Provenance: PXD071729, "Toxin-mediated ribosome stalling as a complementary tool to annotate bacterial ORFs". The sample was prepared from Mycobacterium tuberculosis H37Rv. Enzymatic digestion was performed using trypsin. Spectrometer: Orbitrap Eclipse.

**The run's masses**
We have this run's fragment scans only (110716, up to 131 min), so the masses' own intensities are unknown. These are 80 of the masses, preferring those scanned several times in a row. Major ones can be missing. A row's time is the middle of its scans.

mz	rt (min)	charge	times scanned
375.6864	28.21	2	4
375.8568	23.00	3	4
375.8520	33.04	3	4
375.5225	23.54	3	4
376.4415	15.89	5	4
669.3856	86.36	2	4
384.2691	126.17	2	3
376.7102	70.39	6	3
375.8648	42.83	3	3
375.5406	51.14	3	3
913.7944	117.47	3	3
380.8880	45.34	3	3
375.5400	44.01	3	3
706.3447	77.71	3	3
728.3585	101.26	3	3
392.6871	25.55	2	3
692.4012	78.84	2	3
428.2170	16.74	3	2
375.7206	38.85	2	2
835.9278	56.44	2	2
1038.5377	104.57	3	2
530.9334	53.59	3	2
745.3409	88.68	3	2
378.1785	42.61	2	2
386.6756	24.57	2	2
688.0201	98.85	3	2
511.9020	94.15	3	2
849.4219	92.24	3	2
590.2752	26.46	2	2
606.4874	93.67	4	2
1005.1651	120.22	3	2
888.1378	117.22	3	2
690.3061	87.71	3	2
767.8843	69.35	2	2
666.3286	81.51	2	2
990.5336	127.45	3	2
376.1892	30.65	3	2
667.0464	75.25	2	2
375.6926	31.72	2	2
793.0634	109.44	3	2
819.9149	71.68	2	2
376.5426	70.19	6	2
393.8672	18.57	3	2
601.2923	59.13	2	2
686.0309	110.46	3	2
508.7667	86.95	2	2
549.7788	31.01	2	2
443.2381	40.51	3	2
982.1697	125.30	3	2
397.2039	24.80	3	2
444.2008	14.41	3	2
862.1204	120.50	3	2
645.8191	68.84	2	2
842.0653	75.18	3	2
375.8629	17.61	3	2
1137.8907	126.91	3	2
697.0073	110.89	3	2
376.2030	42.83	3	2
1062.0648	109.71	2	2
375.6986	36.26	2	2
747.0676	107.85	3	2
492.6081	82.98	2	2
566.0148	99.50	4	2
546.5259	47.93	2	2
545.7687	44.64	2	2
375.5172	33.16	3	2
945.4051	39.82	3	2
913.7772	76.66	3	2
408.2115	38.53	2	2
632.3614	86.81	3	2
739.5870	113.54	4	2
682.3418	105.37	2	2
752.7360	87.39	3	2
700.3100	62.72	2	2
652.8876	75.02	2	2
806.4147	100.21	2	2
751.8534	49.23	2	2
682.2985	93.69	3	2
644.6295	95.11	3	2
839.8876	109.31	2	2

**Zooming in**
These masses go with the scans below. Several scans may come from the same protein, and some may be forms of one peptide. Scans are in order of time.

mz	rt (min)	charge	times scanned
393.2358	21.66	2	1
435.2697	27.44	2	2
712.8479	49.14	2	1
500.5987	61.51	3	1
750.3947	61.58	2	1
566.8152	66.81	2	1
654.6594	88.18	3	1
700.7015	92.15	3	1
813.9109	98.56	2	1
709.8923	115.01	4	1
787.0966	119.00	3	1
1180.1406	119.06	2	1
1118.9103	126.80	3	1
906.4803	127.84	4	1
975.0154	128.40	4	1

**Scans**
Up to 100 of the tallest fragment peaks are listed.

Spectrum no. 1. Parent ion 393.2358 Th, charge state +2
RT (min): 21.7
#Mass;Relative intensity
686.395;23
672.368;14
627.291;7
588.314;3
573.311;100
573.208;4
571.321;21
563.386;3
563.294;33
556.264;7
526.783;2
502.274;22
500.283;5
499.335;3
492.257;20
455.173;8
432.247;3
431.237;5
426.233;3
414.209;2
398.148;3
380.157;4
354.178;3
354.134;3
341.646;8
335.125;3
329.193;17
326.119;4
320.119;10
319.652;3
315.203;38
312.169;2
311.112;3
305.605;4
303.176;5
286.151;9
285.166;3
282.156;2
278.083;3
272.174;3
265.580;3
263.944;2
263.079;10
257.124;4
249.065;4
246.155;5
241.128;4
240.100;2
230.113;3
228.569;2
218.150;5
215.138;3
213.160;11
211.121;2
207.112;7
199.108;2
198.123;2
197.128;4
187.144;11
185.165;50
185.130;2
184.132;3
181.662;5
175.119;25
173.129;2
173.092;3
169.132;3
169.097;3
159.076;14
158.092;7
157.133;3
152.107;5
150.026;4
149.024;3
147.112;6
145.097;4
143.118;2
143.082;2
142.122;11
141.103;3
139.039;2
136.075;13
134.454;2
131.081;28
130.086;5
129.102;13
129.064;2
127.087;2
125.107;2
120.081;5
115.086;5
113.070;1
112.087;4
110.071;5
Peaks accounted for:
y(1) +R 175.119
y(2) +Q 303.176
y(3) +Q 431.237
y(4) +A 502.274
y(5) +A 573.311
y(6) +L 686.395
b(2) +VL 213.160
y(1)-NH3 158.092
y(2)-H2O 285.166
y(2)-NH3 286.151
y(3)-NH3 414.209
a(2) 185.165
R-NH3 immonium 112.087
Best hit: VLAAQQR (high)

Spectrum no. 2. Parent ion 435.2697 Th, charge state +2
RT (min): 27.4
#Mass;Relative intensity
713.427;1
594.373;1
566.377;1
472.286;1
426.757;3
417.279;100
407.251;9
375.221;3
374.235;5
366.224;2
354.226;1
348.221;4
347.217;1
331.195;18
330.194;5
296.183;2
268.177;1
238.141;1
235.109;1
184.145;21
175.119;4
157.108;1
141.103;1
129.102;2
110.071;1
Peaks accounted for:
y(1) +R 175.119
y(4) +LSP 472.286
y(6) +LQ 713.427
y(1)-H2O 157.108
prec-NH3^2 426.757
Best hit: RLQLSPR (fairly high)

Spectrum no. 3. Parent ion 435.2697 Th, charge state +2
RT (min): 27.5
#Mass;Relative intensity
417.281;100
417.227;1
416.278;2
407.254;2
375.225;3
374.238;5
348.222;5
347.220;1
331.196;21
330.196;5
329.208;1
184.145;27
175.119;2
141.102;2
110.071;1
Peaks accounted for:
y(1) +R 175.119
Best hit: RLQLSPR (low)

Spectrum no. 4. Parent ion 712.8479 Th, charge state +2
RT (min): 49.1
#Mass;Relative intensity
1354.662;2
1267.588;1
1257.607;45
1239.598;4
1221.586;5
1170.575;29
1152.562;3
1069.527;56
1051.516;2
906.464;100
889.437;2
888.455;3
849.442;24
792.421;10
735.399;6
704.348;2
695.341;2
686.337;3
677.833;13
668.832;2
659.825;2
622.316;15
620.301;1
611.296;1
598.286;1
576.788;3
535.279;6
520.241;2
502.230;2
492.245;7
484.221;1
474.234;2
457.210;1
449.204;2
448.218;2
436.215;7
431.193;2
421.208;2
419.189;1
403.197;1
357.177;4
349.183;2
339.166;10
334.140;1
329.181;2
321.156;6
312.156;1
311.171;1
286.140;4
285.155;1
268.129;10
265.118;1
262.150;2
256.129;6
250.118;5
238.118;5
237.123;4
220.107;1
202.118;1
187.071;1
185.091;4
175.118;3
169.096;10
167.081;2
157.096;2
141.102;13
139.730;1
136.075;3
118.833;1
Peaks accounted for:
y(1) +R 175.118
y(2) +S 262.150
y(10) 1267.588
b(2) +GV 157.096
b(4) +FD 419.189
b(5) +T 520.241
b(5)-H2O 502.230
a(5) 492.245
Best hit: GVFDTLEVWDSR as its M+1 isotope (low)

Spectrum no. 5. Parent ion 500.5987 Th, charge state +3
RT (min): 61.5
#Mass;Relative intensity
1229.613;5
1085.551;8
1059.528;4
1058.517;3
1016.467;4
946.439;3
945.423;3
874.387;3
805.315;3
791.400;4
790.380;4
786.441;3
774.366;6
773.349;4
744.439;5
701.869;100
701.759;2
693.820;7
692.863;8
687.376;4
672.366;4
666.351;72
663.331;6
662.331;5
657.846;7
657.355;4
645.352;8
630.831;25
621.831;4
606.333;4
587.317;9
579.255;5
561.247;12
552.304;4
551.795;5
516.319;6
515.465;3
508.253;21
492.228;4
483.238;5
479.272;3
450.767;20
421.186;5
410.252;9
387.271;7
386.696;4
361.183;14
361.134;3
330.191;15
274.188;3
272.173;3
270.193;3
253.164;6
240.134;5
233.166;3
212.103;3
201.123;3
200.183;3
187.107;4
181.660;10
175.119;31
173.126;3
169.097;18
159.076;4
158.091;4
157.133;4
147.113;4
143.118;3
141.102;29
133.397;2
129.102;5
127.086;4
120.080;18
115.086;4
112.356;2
Peaks accounted for:
y(1) +R 175.119
y(2) +V 274.188
y(3) +L 387.271
y(4) +E 516.319
y(5) +E 645.352
y(7)^2 +RV 450.767
y(9)^2 +SD 551.795
y(10)^2 +A 587.317
y(11)^2 +S 630.831
y(12)^2 +A 666.351
y(13)^2 +A 701.869
b(2) +PA 169.097
b(3) +A 240.134
b(13)^2 663.331
y(1)-NH3 158.091
y(9)-NH3 1085.551
y(11)-H2O^2 621.831
y(12)-NH3^2 657.846
y(13)-H2O^2 692.863
a(2) 141.102
int AS 159.076
int SASD 361.134
Best hit: PAASASDRVEELVR (high)

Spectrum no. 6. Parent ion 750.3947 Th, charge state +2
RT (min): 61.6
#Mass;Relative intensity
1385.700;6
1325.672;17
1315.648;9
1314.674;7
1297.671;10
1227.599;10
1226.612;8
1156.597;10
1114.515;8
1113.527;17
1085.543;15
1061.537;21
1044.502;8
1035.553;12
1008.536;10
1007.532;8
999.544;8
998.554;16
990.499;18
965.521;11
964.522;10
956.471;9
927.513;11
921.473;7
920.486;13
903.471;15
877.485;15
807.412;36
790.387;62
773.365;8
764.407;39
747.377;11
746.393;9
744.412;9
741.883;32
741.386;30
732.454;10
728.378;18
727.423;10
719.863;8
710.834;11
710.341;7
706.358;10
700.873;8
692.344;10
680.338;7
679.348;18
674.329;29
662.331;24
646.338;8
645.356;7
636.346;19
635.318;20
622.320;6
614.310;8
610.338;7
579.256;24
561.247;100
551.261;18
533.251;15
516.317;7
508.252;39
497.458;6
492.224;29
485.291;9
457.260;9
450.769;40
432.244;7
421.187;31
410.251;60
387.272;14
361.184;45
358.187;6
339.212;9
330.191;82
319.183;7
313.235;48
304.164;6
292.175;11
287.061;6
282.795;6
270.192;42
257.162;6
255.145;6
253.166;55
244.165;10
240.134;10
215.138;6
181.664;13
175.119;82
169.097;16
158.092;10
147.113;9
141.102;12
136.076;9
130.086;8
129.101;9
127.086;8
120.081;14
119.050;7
Same neutral mass as scan 5, at another charge and at about the same time. Shared peaks include scan 5's b(2), b(3), y(1), y(3), y(4), y(5) and y(7)^2.
Peaks accounted for:
y(1) +R 175.119
y(3) +LV 387.272
y(4) +E 516.317
y(5) +E 645.356
y(6) +V 744.412
y(7)^2 +R 450.769
b(2) +PA 169.097
b(3) +A 240.134
b(11) 1113.527
b(12) +L 1226.612
b(13) +V 1325.672
y(1)-NH3 158.092
y(2)-NH3 257.162
y(9)-NH3 1085.543
y(10)-NH3 1156.597
y(11)-NH3^2 622.320
y(12)-NH3 1314.674
y(13)-NH3 1385.700
a(2) 141.102
a(13) 1297.671
prec-H2O^2 741.386
prec-NH3^2 741.883
Best hit: PAASASDRVEELVR (high)

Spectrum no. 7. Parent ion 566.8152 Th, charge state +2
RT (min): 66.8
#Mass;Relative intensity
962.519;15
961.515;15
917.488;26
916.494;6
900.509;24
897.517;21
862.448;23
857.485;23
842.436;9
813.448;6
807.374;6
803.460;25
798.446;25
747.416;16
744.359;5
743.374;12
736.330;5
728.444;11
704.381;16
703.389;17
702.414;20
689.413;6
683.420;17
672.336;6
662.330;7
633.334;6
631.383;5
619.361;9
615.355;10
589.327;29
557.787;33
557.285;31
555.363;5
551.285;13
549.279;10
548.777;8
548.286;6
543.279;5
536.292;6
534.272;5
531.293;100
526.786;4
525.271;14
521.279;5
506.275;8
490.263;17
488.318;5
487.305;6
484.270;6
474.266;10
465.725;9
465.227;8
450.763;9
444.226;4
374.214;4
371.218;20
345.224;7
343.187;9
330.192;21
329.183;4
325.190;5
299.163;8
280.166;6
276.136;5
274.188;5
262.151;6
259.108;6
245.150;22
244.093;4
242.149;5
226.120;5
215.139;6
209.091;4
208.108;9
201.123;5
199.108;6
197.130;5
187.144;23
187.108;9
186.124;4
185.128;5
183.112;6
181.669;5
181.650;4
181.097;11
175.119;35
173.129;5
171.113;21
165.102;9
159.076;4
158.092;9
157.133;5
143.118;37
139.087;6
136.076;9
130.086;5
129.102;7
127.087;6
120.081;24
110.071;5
Peaks accounted for:
y(1) +R 175.119
y(4) +M[Oxidation]LA 506.275
y(5) +I 619.361
y(7) +GA 747.416
y(7)^2 374.214
y(8) +D 862.448
y(9) +V 961.515
b(2) +AV 171.113
y(1)-NH3 158.092
y(5)-CH4SO 555.363
y(7)-CH4SO 683.420
y(8)-CH4SO 798.446
y(9)-CH4SO 897.517
a(2) 143.118
y(9) M+1 962.519
Best hit: AVVDGAIM[Oxidation]LAR as its M+1 isotope (fairly high)

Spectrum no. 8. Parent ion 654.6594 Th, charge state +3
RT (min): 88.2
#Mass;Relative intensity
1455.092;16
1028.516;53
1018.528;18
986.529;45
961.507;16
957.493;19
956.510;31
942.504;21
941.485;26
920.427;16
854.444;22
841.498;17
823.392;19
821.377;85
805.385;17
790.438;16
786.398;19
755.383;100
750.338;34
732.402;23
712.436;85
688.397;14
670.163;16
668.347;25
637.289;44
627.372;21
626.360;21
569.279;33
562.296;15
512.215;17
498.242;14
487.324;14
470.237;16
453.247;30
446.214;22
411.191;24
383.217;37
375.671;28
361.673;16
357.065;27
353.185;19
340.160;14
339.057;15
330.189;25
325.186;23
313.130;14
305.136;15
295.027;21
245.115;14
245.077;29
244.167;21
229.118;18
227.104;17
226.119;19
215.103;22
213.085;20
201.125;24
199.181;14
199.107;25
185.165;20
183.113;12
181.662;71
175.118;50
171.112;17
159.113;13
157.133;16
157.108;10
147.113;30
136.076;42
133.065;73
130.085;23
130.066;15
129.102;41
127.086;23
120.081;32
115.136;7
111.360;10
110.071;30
Peaks accounted for:
y(1) +R 175.118
y(3) +AH 383.217
y(4) +D 498.242
y(5) +A 569.279
y(6) +V 668.347
y(7) +S 755.383
y(8) +V 854.444
y(9) +S 941.485
y(10) +S 1028.516
b(7) 750.338
b(7)^2 375.671
b(8) +A 821.377
b(8)^2 411.191
y(1)-H2O 157.108
y(11)-H2O^2 562.296
b(3)-H2O 305.136
H immonium 110.071
Best hit: HANPC[Carbamidomethyl]GIAISSVSVADAHR (high)

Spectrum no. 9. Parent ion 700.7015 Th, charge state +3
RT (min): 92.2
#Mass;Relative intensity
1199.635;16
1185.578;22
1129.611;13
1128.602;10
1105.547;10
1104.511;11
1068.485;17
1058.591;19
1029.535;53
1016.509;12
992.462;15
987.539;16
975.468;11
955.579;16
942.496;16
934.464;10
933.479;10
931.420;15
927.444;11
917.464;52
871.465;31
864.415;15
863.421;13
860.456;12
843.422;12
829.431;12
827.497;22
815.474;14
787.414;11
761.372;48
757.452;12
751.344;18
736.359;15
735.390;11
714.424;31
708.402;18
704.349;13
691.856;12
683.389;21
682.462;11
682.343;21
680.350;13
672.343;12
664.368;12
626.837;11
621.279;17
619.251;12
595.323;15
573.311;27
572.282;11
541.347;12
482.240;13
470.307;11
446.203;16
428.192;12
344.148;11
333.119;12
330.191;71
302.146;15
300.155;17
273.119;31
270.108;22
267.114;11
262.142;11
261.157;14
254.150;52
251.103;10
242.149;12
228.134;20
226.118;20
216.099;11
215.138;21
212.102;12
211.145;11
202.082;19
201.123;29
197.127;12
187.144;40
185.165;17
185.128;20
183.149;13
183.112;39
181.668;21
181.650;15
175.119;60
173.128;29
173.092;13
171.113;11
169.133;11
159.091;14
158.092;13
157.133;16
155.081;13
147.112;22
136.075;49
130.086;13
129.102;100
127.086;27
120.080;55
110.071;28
Peaks accounted for:
y(1) +R 175.119
y(5) 573.311
y(6) +M 704.349
y(7) +G 761.372
y(9) +GV 917.464
b(2) +SN 202.082
b(3) +A 273.119
y(1)-NH3 158.092
y(8)-NH3 843.422
Best hit: SNAIVIAADGATVGVGMGQVNR (fairly high)

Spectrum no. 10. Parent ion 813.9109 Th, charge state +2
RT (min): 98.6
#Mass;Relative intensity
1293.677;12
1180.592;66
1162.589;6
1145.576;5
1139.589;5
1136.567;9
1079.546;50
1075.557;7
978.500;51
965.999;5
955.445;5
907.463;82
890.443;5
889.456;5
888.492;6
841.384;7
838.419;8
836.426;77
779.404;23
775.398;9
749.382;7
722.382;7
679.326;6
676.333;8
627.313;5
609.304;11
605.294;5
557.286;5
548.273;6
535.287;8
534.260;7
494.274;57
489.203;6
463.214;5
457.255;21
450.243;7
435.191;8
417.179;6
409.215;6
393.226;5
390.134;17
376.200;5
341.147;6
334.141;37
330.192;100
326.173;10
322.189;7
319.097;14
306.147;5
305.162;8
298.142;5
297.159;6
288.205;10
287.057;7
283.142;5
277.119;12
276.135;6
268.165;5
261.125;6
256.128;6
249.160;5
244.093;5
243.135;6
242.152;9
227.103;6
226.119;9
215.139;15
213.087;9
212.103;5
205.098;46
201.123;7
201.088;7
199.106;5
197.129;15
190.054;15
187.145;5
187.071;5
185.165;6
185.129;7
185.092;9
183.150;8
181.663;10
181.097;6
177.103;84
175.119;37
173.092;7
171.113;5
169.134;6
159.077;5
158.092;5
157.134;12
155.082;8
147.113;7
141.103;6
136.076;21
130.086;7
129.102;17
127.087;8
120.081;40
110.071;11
Peaks accounted for:
y(1) +R 175.119
y(2) +F 322.189
y(3) +A 393.226
y(4) +T 494.274
y(5) +D 609.304
y(6) +L 722.382
y(7) +G 779.404
y(8) +G 836.426
y(9) +A 907.463
y(10) +A 978.500
y(11) +T 1079.546
y(12) +T 1180.592
y(13) +I 1293.677
b(2) +GF 205.098
b(3) +E 334.141
b(5) +IT 548.273
y(1)-NH3 158.092
y(2)-NH3 305.162
y(3)-NH3 376.200
y(9)-H2O 889.456
y(9)-NH3 890.443
y(12)-H2O 1162.589
a(2) 177.103
a(3) 306.147
int TA-H2O 155.082
int GL 171.113
int TA 173.092
int IT-CO 187.145
int IT-H2O 197.129
int IT 215.139
int EI 243.135
int FE 277.119
int DTAF 435.191
F immonium 120.081
Best hit: GFEITTAAGGLDTAFR (high)

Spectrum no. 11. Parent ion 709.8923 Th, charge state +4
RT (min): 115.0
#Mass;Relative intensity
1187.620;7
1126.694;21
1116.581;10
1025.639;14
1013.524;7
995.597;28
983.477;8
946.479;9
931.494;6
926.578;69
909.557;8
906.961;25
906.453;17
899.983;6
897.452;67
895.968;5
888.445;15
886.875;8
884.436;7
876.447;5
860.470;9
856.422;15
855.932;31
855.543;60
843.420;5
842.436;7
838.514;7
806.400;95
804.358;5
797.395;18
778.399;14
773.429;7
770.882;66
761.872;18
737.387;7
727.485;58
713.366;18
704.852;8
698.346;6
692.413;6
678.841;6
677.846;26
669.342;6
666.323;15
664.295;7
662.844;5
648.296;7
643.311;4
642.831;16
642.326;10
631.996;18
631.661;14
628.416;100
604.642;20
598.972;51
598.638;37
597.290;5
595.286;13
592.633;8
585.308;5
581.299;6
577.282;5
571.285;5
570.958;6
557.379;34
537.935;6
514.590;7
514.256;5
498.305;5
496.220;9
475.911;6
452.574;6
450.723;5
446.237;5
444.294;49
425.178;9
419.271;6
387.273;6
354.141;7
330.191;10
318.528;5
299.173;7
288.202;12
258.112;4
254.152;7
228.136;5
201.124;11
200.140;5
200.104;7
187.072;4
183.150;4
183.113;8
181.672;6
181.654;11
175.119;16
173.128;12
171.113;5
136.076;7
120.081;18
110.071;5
Peaks accounted for:
y(1) +R 175.119
y(2) +L 288.202
y(3) +V 387.273
y(4) +G 444.294
y(5) +I 557.379
y(6) +A 628.416
y(7) +V 727.485
y(8) +Q 855.543
y(9) +A 926.578
y(10) +V 1025.639
y(11) +T 1126.694
b(3) +ESH 354.141
b(4) +A 425.178
b(5) +A 496.220
b(6) +V 595.286
b(7) +A 666.323
b(9)^2 +PH 450.723
b(10) +L 1013.524
b(12)^2 +GV 585.308
b(13)^2 +N 642.326
b(14)^2 +A 677.846
b(15)^2 +A 713.366
b(15)^3 475.911
b(16)^2 +D 770.882
b(16)^3 514.256
b(17)^2 +A 806.400
b(17)^3 537.935
b(18)^2 +V 855.932
b(18)^3 570.958
b(19)^2 +T 906.453
b(19)^3 604.642
y(8)-NH3 838.514
y(9)-NH3 909.557
b(6)-H2O 577.282
b(14)-NH3^2 669.342
b(15)-NH3^2 704.852
b(16)-H2O^2 761.872
b(17)-H2O^2 797.395
b(19)-H2O^2 897.452
int AV 171.113
int VT-CO 173.128
int VT-H2O 183.113
int AD 187.072
int AQ 200.104
int QV-CO 200.140
int VT 201.124
int QV 228.136
int VAQ 299.173
H immonium 110.071
b(16)^3 M+1 514.590
b(19)^2 M+1 906.961
Best hit: ESHAAVAPHLGVNAADAVTVAQVAIGVLR (high)

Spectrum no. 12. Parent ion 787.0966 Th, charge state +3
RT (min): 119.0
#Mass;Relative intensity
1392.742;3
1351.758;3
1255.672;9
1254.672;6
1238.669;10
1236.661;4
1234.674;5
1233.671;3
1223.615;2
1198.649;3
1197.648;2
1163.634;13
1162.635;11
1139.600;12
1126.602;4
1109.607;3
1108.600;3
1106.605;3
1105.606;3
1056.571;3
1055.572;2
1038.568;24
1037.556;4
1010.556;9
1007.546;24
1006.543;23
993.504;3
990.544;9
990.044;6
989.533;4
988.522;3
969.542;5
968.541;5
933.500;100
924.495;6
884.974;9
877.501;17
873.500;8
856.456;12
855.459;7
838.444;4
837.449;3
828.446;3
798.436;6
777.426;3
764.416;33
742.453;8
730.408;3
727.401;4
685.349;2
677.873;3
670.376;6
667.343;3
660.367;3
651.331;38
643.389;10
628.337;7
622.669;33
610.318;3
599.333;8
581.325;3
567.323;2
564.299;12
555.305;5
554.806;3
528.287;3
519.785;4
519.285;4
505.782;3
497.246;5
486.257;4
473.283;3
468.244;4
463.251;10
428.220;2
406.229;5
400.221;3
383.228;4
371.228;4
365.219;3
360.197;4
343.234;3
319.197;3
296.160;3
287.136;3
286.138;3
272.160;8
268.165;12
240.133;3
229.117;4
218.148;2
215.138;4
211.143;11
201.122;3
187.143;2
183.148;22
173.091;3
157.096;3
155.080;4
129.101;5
Peaks accounted for:
y(2) +AK 218.148
y(3) +T 319.197
y(4) +S 406.229
y(5) +G 463.251
y(6) +T 564.299
y(7) +S 651.331
y(8) +I 764.416
y(9) +I 877.501
y(10) +E 1006.543
y(11) +V 1105.606
y(12) +G 1162.635
y(13) +A 1233.671
b(3) +TGL 272.160
b(4) +V 371.228
b(5) +D 486.257
b(6) +L 599.333
b(7) +A 670.376
b(8) +Q 798.436
b(9) +G 855.459
b(10) +L 968.541
b(11) +S 1055.572
b(12) +A 1126.602
b(13) +A 1197.648
b(14) +G 1254.672
y(1)-H2O 129.101
y(2)-NH3 201.122
y(10)-H2O 988.522
b(5)-H2O 468.244
b(6)-H2O 581.325
b(9)-H2O 837.449
b(11)-H2O 1037.556
b(12)-H2O 1108.600
b(14)-H2O 1236.661
a(4) 343.234
int GVE 286.138
int SAAG 287.136
b(10) M+1 969.542
y(10) M+1 1007.546
b(11) M+1 1056.571
y(11) M+1 1106.605
b(12)-H2O M+1 1109.607
y(12) M+1 1163.634
b(13) M+1 1198.649
y(13) M+1 1234.674
b(14) M+1 1255.672
Best hit: TGLVDLAQGLSAAGVEIISTGSTAK (high)
Likely co-fragmented peptide: ATLPLPGGTTTLVEHMVGILGQR/3 at m/z 787.77, with b(2) 173.091, y(3) 360.197, b(4) 383.228, y(4) 473.283, y(6) 643.389, y(7) 742.453, y(8) 873.500, b(11) 1010.556, y(10) 1139.600, y(11) 1238.669, y(12) 1351.758

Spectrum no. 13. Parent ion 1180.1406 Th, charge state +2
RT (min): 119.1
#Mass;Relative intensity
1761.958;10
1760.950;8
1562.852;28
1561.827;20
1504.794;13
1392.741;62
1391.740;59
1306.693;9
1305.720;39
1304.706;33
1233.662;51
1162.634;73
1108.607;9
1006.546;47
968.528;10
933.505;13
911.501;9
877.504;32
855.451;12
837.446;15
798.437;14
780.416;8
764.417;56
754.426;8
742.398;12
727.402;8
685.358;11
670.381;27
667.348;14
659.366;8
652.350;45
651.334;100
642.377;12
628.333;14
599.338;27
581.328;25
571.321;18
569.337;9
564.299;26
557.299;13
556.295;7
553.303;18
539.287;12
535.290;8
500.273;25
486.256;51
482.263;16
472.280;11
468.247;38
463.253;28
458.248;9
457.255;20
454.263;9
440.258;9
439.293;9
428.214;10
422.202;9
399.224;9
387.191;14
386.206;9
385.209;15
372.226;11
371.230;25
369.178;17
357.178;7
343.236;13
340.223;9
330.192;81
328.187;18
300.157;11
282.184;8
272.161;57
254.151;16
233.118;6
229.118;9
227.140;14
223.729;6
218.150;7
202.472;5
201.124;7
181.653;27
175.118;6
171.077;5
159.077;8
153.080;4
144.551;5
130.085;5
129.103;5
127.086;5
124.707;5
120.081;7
Same neutral mass as scan 12, at another charge and at about the same time. Recurring here: that scan's y(5), y(6), y(7), y(8), y(9), y(10), y(12) and y(13).
Peaks accounted for:
y(2) +AK 218.150
y(5) +GST 463.253
y(6) +T 564.299
y(7) +S 651.334
y(8) +I 764.417
y(9) +I 877.504
y(10) +E 1006.546
y(12) +GV 1162.634
y(13) +A 1233.662
y(14) +A 1304.706
y(15) +S 1391.740
y(17) +GL 1561.827
y(19) +AQ 1760.950
b(2) +TG 159.077
b(3) +L 272.161
b(4) +V 371.230
b(5) +D 486.256
b(6) +L 599.338
b(7) +A 670.381
b(8) +Q 798.437
b(9) +G 855.451
y(1)-H2O 129.103
y(1)-NH3 130.085
y(2)-NH3 201.124
b(3)-H2O 254.151
b(5)-H2O 468.247
b(6)-H2O 581.328
b(8)-H2O 780.416
b(9)-H2O 837.446
b(12)-H2O 1108.607
a(4) 343.236
int DL 229.118
int DLA 300.157
int LVD 328.187
int AGVE 357.178
int GLVD 385.209
int QGLS 386.206
int VDLA 399.224
int DLAQ 428.214
y(14) M+1 1305.720
y(15) M+1 1392.741
y(19) M+1 1761.958
Best hit: TGLVDLAQGLSAAGVEIISTGSTAK (high)

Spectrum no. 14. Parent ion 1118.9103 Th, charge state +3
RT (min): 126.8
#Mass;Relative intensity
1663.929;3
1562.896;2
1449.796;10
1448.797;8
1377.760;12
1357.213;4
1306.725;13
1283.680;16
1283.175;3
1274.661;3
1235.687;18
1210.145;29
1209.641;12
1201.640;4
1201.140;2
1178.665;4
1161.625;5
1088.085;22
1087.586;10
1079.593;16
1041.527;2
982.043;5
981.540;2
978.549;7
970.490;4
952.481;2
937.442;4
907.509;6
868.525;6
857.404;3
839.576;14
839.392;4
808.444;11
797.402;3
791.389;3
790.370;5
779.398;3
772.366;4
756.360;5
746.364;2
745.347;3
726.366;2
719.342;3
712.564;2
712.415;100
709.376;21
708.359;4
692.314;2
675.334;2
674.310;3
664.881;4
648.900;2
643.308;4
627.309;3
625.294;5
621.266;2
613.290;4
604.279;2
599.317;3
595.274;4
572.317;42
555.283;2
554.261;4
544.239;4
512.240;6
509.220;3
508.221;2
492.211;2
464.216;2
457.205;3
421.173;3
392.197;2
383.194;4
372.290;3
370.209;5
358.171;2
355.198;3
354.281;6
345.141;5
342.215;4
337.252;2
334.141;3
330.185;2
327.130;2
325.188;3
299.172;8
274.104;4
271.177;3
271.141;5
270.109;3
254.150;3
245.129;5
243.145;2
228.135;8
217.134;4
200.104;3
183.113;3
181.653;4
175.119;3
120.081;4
Peaks accounted for:
y(1) +R 175.119
y(6) 572.317
y(7) +H 709.376
y(8) +V 808.444
y(9) +V 907.509
y(10) +A 978.549
y(11) +T 1079.593
y(12) +V 1178.665
y(13) +G 1235.687
y(14) +A 1306.725
y(15) +A 1377.760
y(16) +A 1448.797
y(21)^2 981.540
y(23)^2 +PD 1087.586
y(25)^2 +PF 1209.641
y(26)^2 +F 1283.175
b(3) +GAV 228.135
b(4) +A 299.172
b(5) +A 370.209
b(8) +SDA 643.308
b(9) +F 790.370
b(10) +F 937.442
y(6)-NH3 555.283
y(25)-NH3^2 1201.140
y(26)-NH3^2 1274.661
b(7)-H2O 554.261
b(8)-H2O 625.294
b(9)-H2O 772.366
a(4) 271.177
a(5) 342.215
int AAG 200.104
int PDG 270.109
int AAAG 271.141
int ASD 274.104
int DAF 334.141
int AASD 345.141
int PDGL 383.194
int FFP 392.197
int SDAF 421.173
int PFPD 457.205
int PDGLE 512.240
F immonium 120.081
y(21)^2 M+1 982.043
y(23)^2 M+1 1088.085
y(25)-NH3^2 M+1 1201.640
y(25)^2 M+1 1210.145
y(16) M+1 1449.796
Best hit: GAVAASDAFFPFPDGLETLAAAGVTAVVHPGGSVR (high)

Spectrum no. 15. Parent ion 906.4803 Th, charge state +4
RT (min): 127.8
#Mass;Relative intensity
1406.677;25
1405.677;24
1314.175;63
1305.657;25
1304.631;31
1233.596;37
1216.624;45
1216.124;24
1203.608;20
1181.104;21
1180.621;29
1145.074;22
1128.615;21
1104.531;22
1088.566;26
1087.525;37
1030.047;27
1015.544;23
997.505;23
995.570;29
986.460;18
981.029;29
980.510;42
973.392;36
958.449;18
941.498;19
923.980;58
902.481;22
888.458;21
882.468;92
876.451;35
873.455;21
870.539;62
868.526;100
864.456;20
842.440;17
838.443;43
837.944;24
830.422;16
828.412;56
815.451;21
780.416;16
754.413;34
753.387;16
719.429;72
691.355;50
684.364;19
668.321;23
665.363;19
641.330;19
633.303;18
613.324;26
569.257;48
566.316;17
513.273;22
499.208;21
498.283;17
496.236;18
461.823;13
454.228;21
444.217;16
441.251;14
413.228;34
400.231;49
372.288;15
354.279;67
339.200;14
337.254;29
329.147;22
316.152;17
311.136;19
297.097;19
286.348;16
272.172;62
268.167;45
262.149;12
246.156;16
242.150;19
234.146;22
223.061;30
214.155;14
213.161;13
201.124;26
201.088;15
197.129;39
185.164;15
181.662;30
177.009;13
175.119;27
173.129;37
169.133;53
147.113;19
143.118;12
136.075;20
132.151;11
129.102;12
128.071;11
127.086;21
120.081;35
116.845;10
Peaks accounted for:
y(1) +R 175.119
y(2) +A 246.156
y(4) +PG 400.231
y(7) +GAY 691.355
y(8) +H 828.412
y(9) +L 941.498
y(11) +EY 1233.596
y(12) +A 1304.631
y(13) +T 1405.677
y(16)^2 +GVL 837.944
y(17)^2 +A 873.455
y(18)^2 +T 923.980
y(19)^2 +I 980.510
y(20)^2 +V 1030.047
y(22)^2 +DD 1145.074
y(24)^2 +AA 1216.124
y(26)^2 +PV 1314.175
y(26)^3 876.451
b(2) +QI 242.150
b(5) +AEA 513.273
b(8) +LGA 754.413
b(10) +AG 882.468
b(11) +I 995.570
y(10)-NH3 1087.525
y(26)-NH3^2 1305.657
b(5)-NH3 496.236
b(7)-H2O 665.363
b(10)-H2O 864.456
a(2) 214.155
int GIP 268.167
int AGIP 339.200
int PVAAD 454.228
int PVAADD 569.257
Y immonium 136.075
y(16)^2 M+1 838.443
y(24)^2 M+1 1216.624
y(13) M+1 1406.677
Best hit: QIAEALGAAGIPVAADDVITAGVLTAEYLHGAYPGAR as its M+1 isotope (high)

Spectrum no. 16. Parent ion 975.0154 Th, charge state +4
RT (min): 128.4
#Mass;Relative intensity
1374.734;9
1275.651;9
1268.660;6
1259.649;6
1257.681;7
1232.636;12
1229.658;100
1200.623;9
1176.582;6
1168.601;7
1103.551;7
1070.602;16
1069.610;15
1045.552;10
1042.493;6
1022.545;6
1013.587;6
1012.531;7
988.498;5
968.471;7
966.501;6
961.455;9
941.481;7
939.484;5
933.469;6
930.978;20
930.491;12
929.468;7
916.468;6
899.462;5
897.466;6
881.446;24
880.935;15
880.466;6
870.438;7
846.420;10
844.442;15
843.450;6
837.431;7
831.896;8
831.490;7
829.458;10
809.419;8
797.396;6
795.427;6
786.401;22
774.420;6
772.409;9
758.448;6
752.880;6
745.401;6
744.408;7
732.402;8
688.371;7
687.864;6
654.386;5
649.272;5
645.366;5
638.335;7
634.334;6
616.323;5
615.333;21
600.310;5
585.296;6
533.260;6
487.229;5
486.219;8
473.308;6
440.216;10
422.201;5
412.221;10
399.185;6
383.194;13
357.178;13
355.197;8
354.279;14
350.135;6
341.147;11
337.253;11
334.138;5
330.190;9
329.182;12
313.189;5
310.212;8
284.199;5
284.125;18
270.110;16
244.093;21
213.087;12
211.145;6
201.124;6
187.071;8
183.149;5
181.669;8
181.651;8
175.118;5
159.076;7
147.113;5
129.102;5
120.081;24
Peaks accounted for:
y(1) +K 147.113
y(5) 473.308
y(7) +C[Carbamidomethyl]V 732.402
y(8) +V 831.490
y(12) 1229.658
y(12)^2 615.333
b(2) +DA 187.071
b(3) +G 244.093
b(4) +I 357.178
b(5) +E 486.219
b(8) +PLV 795.427
b(17)^2 880.935
b(18)^2 +V 930.491
b(20)^2 +IA 1022.545
y(1)-H2O 129.102
y(2)-NH3 201.124
b(26)-H2O^2 1275.651
a(2) 159.076
a(4) 329.182
int GPD 270.110
int PDA 284.125
int VIA 284.199
int PLV 310.212
int AALG 313.189
int GPDA 341.147
int AVPS 355.197
int LGPD 383.194
int VPSD 399.185
Best hit: DAGIEPLVIASHVDEDVVIAALGPDAVPSDVVC[Carbamidomethyl]VLAAAK as its M+1 isotope (fairly high)

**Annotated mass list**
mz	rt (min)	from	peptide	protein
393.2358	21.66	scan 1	VLAAQQR	amiB1
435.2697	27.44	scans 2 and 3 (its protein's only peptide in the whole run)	RLQLSPR	Uncharacterized protein (A0A654T5M2) (rests on one peptide)
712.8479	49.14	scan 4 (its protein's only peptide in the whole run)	GVFDTLEVWDSR as its M+1 isotope (only a guess)	recF, if the peptide is right (rests on one peptide)
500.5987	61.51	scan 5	PAASASDRVEELVR	amiB1
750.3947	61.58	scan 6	PAASASDRVEELVR	amiB1
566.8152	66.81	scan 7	AVVDGAIM[Oxidation]LAR as its M+1 isotope	amiB1
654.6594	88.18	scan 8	HANPC[Carbamidomethyl]GIAISSVSVADAHR	purH
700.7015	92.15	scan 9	SNAIVIAADGATVGVGMGQVNR	purH
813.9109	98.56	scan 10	GFEITTAAGGLDTAFR	amiB1
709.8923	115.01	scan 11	ESHAAVAPHLGVNAADAVTVAQVAIGVLR	amiB1
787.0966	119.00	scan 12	TGLVDLAQGLSAAGVEIISTGSTAK	purH
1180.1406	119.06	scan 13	TGLVDLAQGLSAAGVEIISTGSTAK	purH
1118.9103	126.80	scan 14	GAVAASDAFFPFPDGLETLAAAGVTAVVHPGGSVR	purH
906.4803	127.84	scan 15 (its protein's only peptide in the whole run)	QIAEALGAAGIPVAADDVITAGVLTAEYLHGAYPGAR as its M+1 isotope	Haloacid dehalogenase-like hydrolase domain-containing protein 2 (O33221) (rests on one peptide)
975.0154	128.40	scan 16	DAGIEPLVIASHVDEDVVIAALGPDAVPSDVVC[Carbamidomethyl]VLAAAK as its M+1 isotope	Rv3282

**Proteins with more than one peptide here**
- Scans 1, 5, 6, 7, 10 and 11: 5 peptides of Peptidase M20 domain-containing protein 2 (amiB1, L7N690). These scans cover residues 2-15, 53-68, 179-207, 359-369 and 384-390 of its 394 residues.
- Scans 8, 9, 12, 13 and 14: 4 peptides of Bifunctional purine biosynthesis protein PurH (purH, P9WHM7). These scans cover residues 21-45, 284-302, 426-447 and 464-498 of its 523 residues.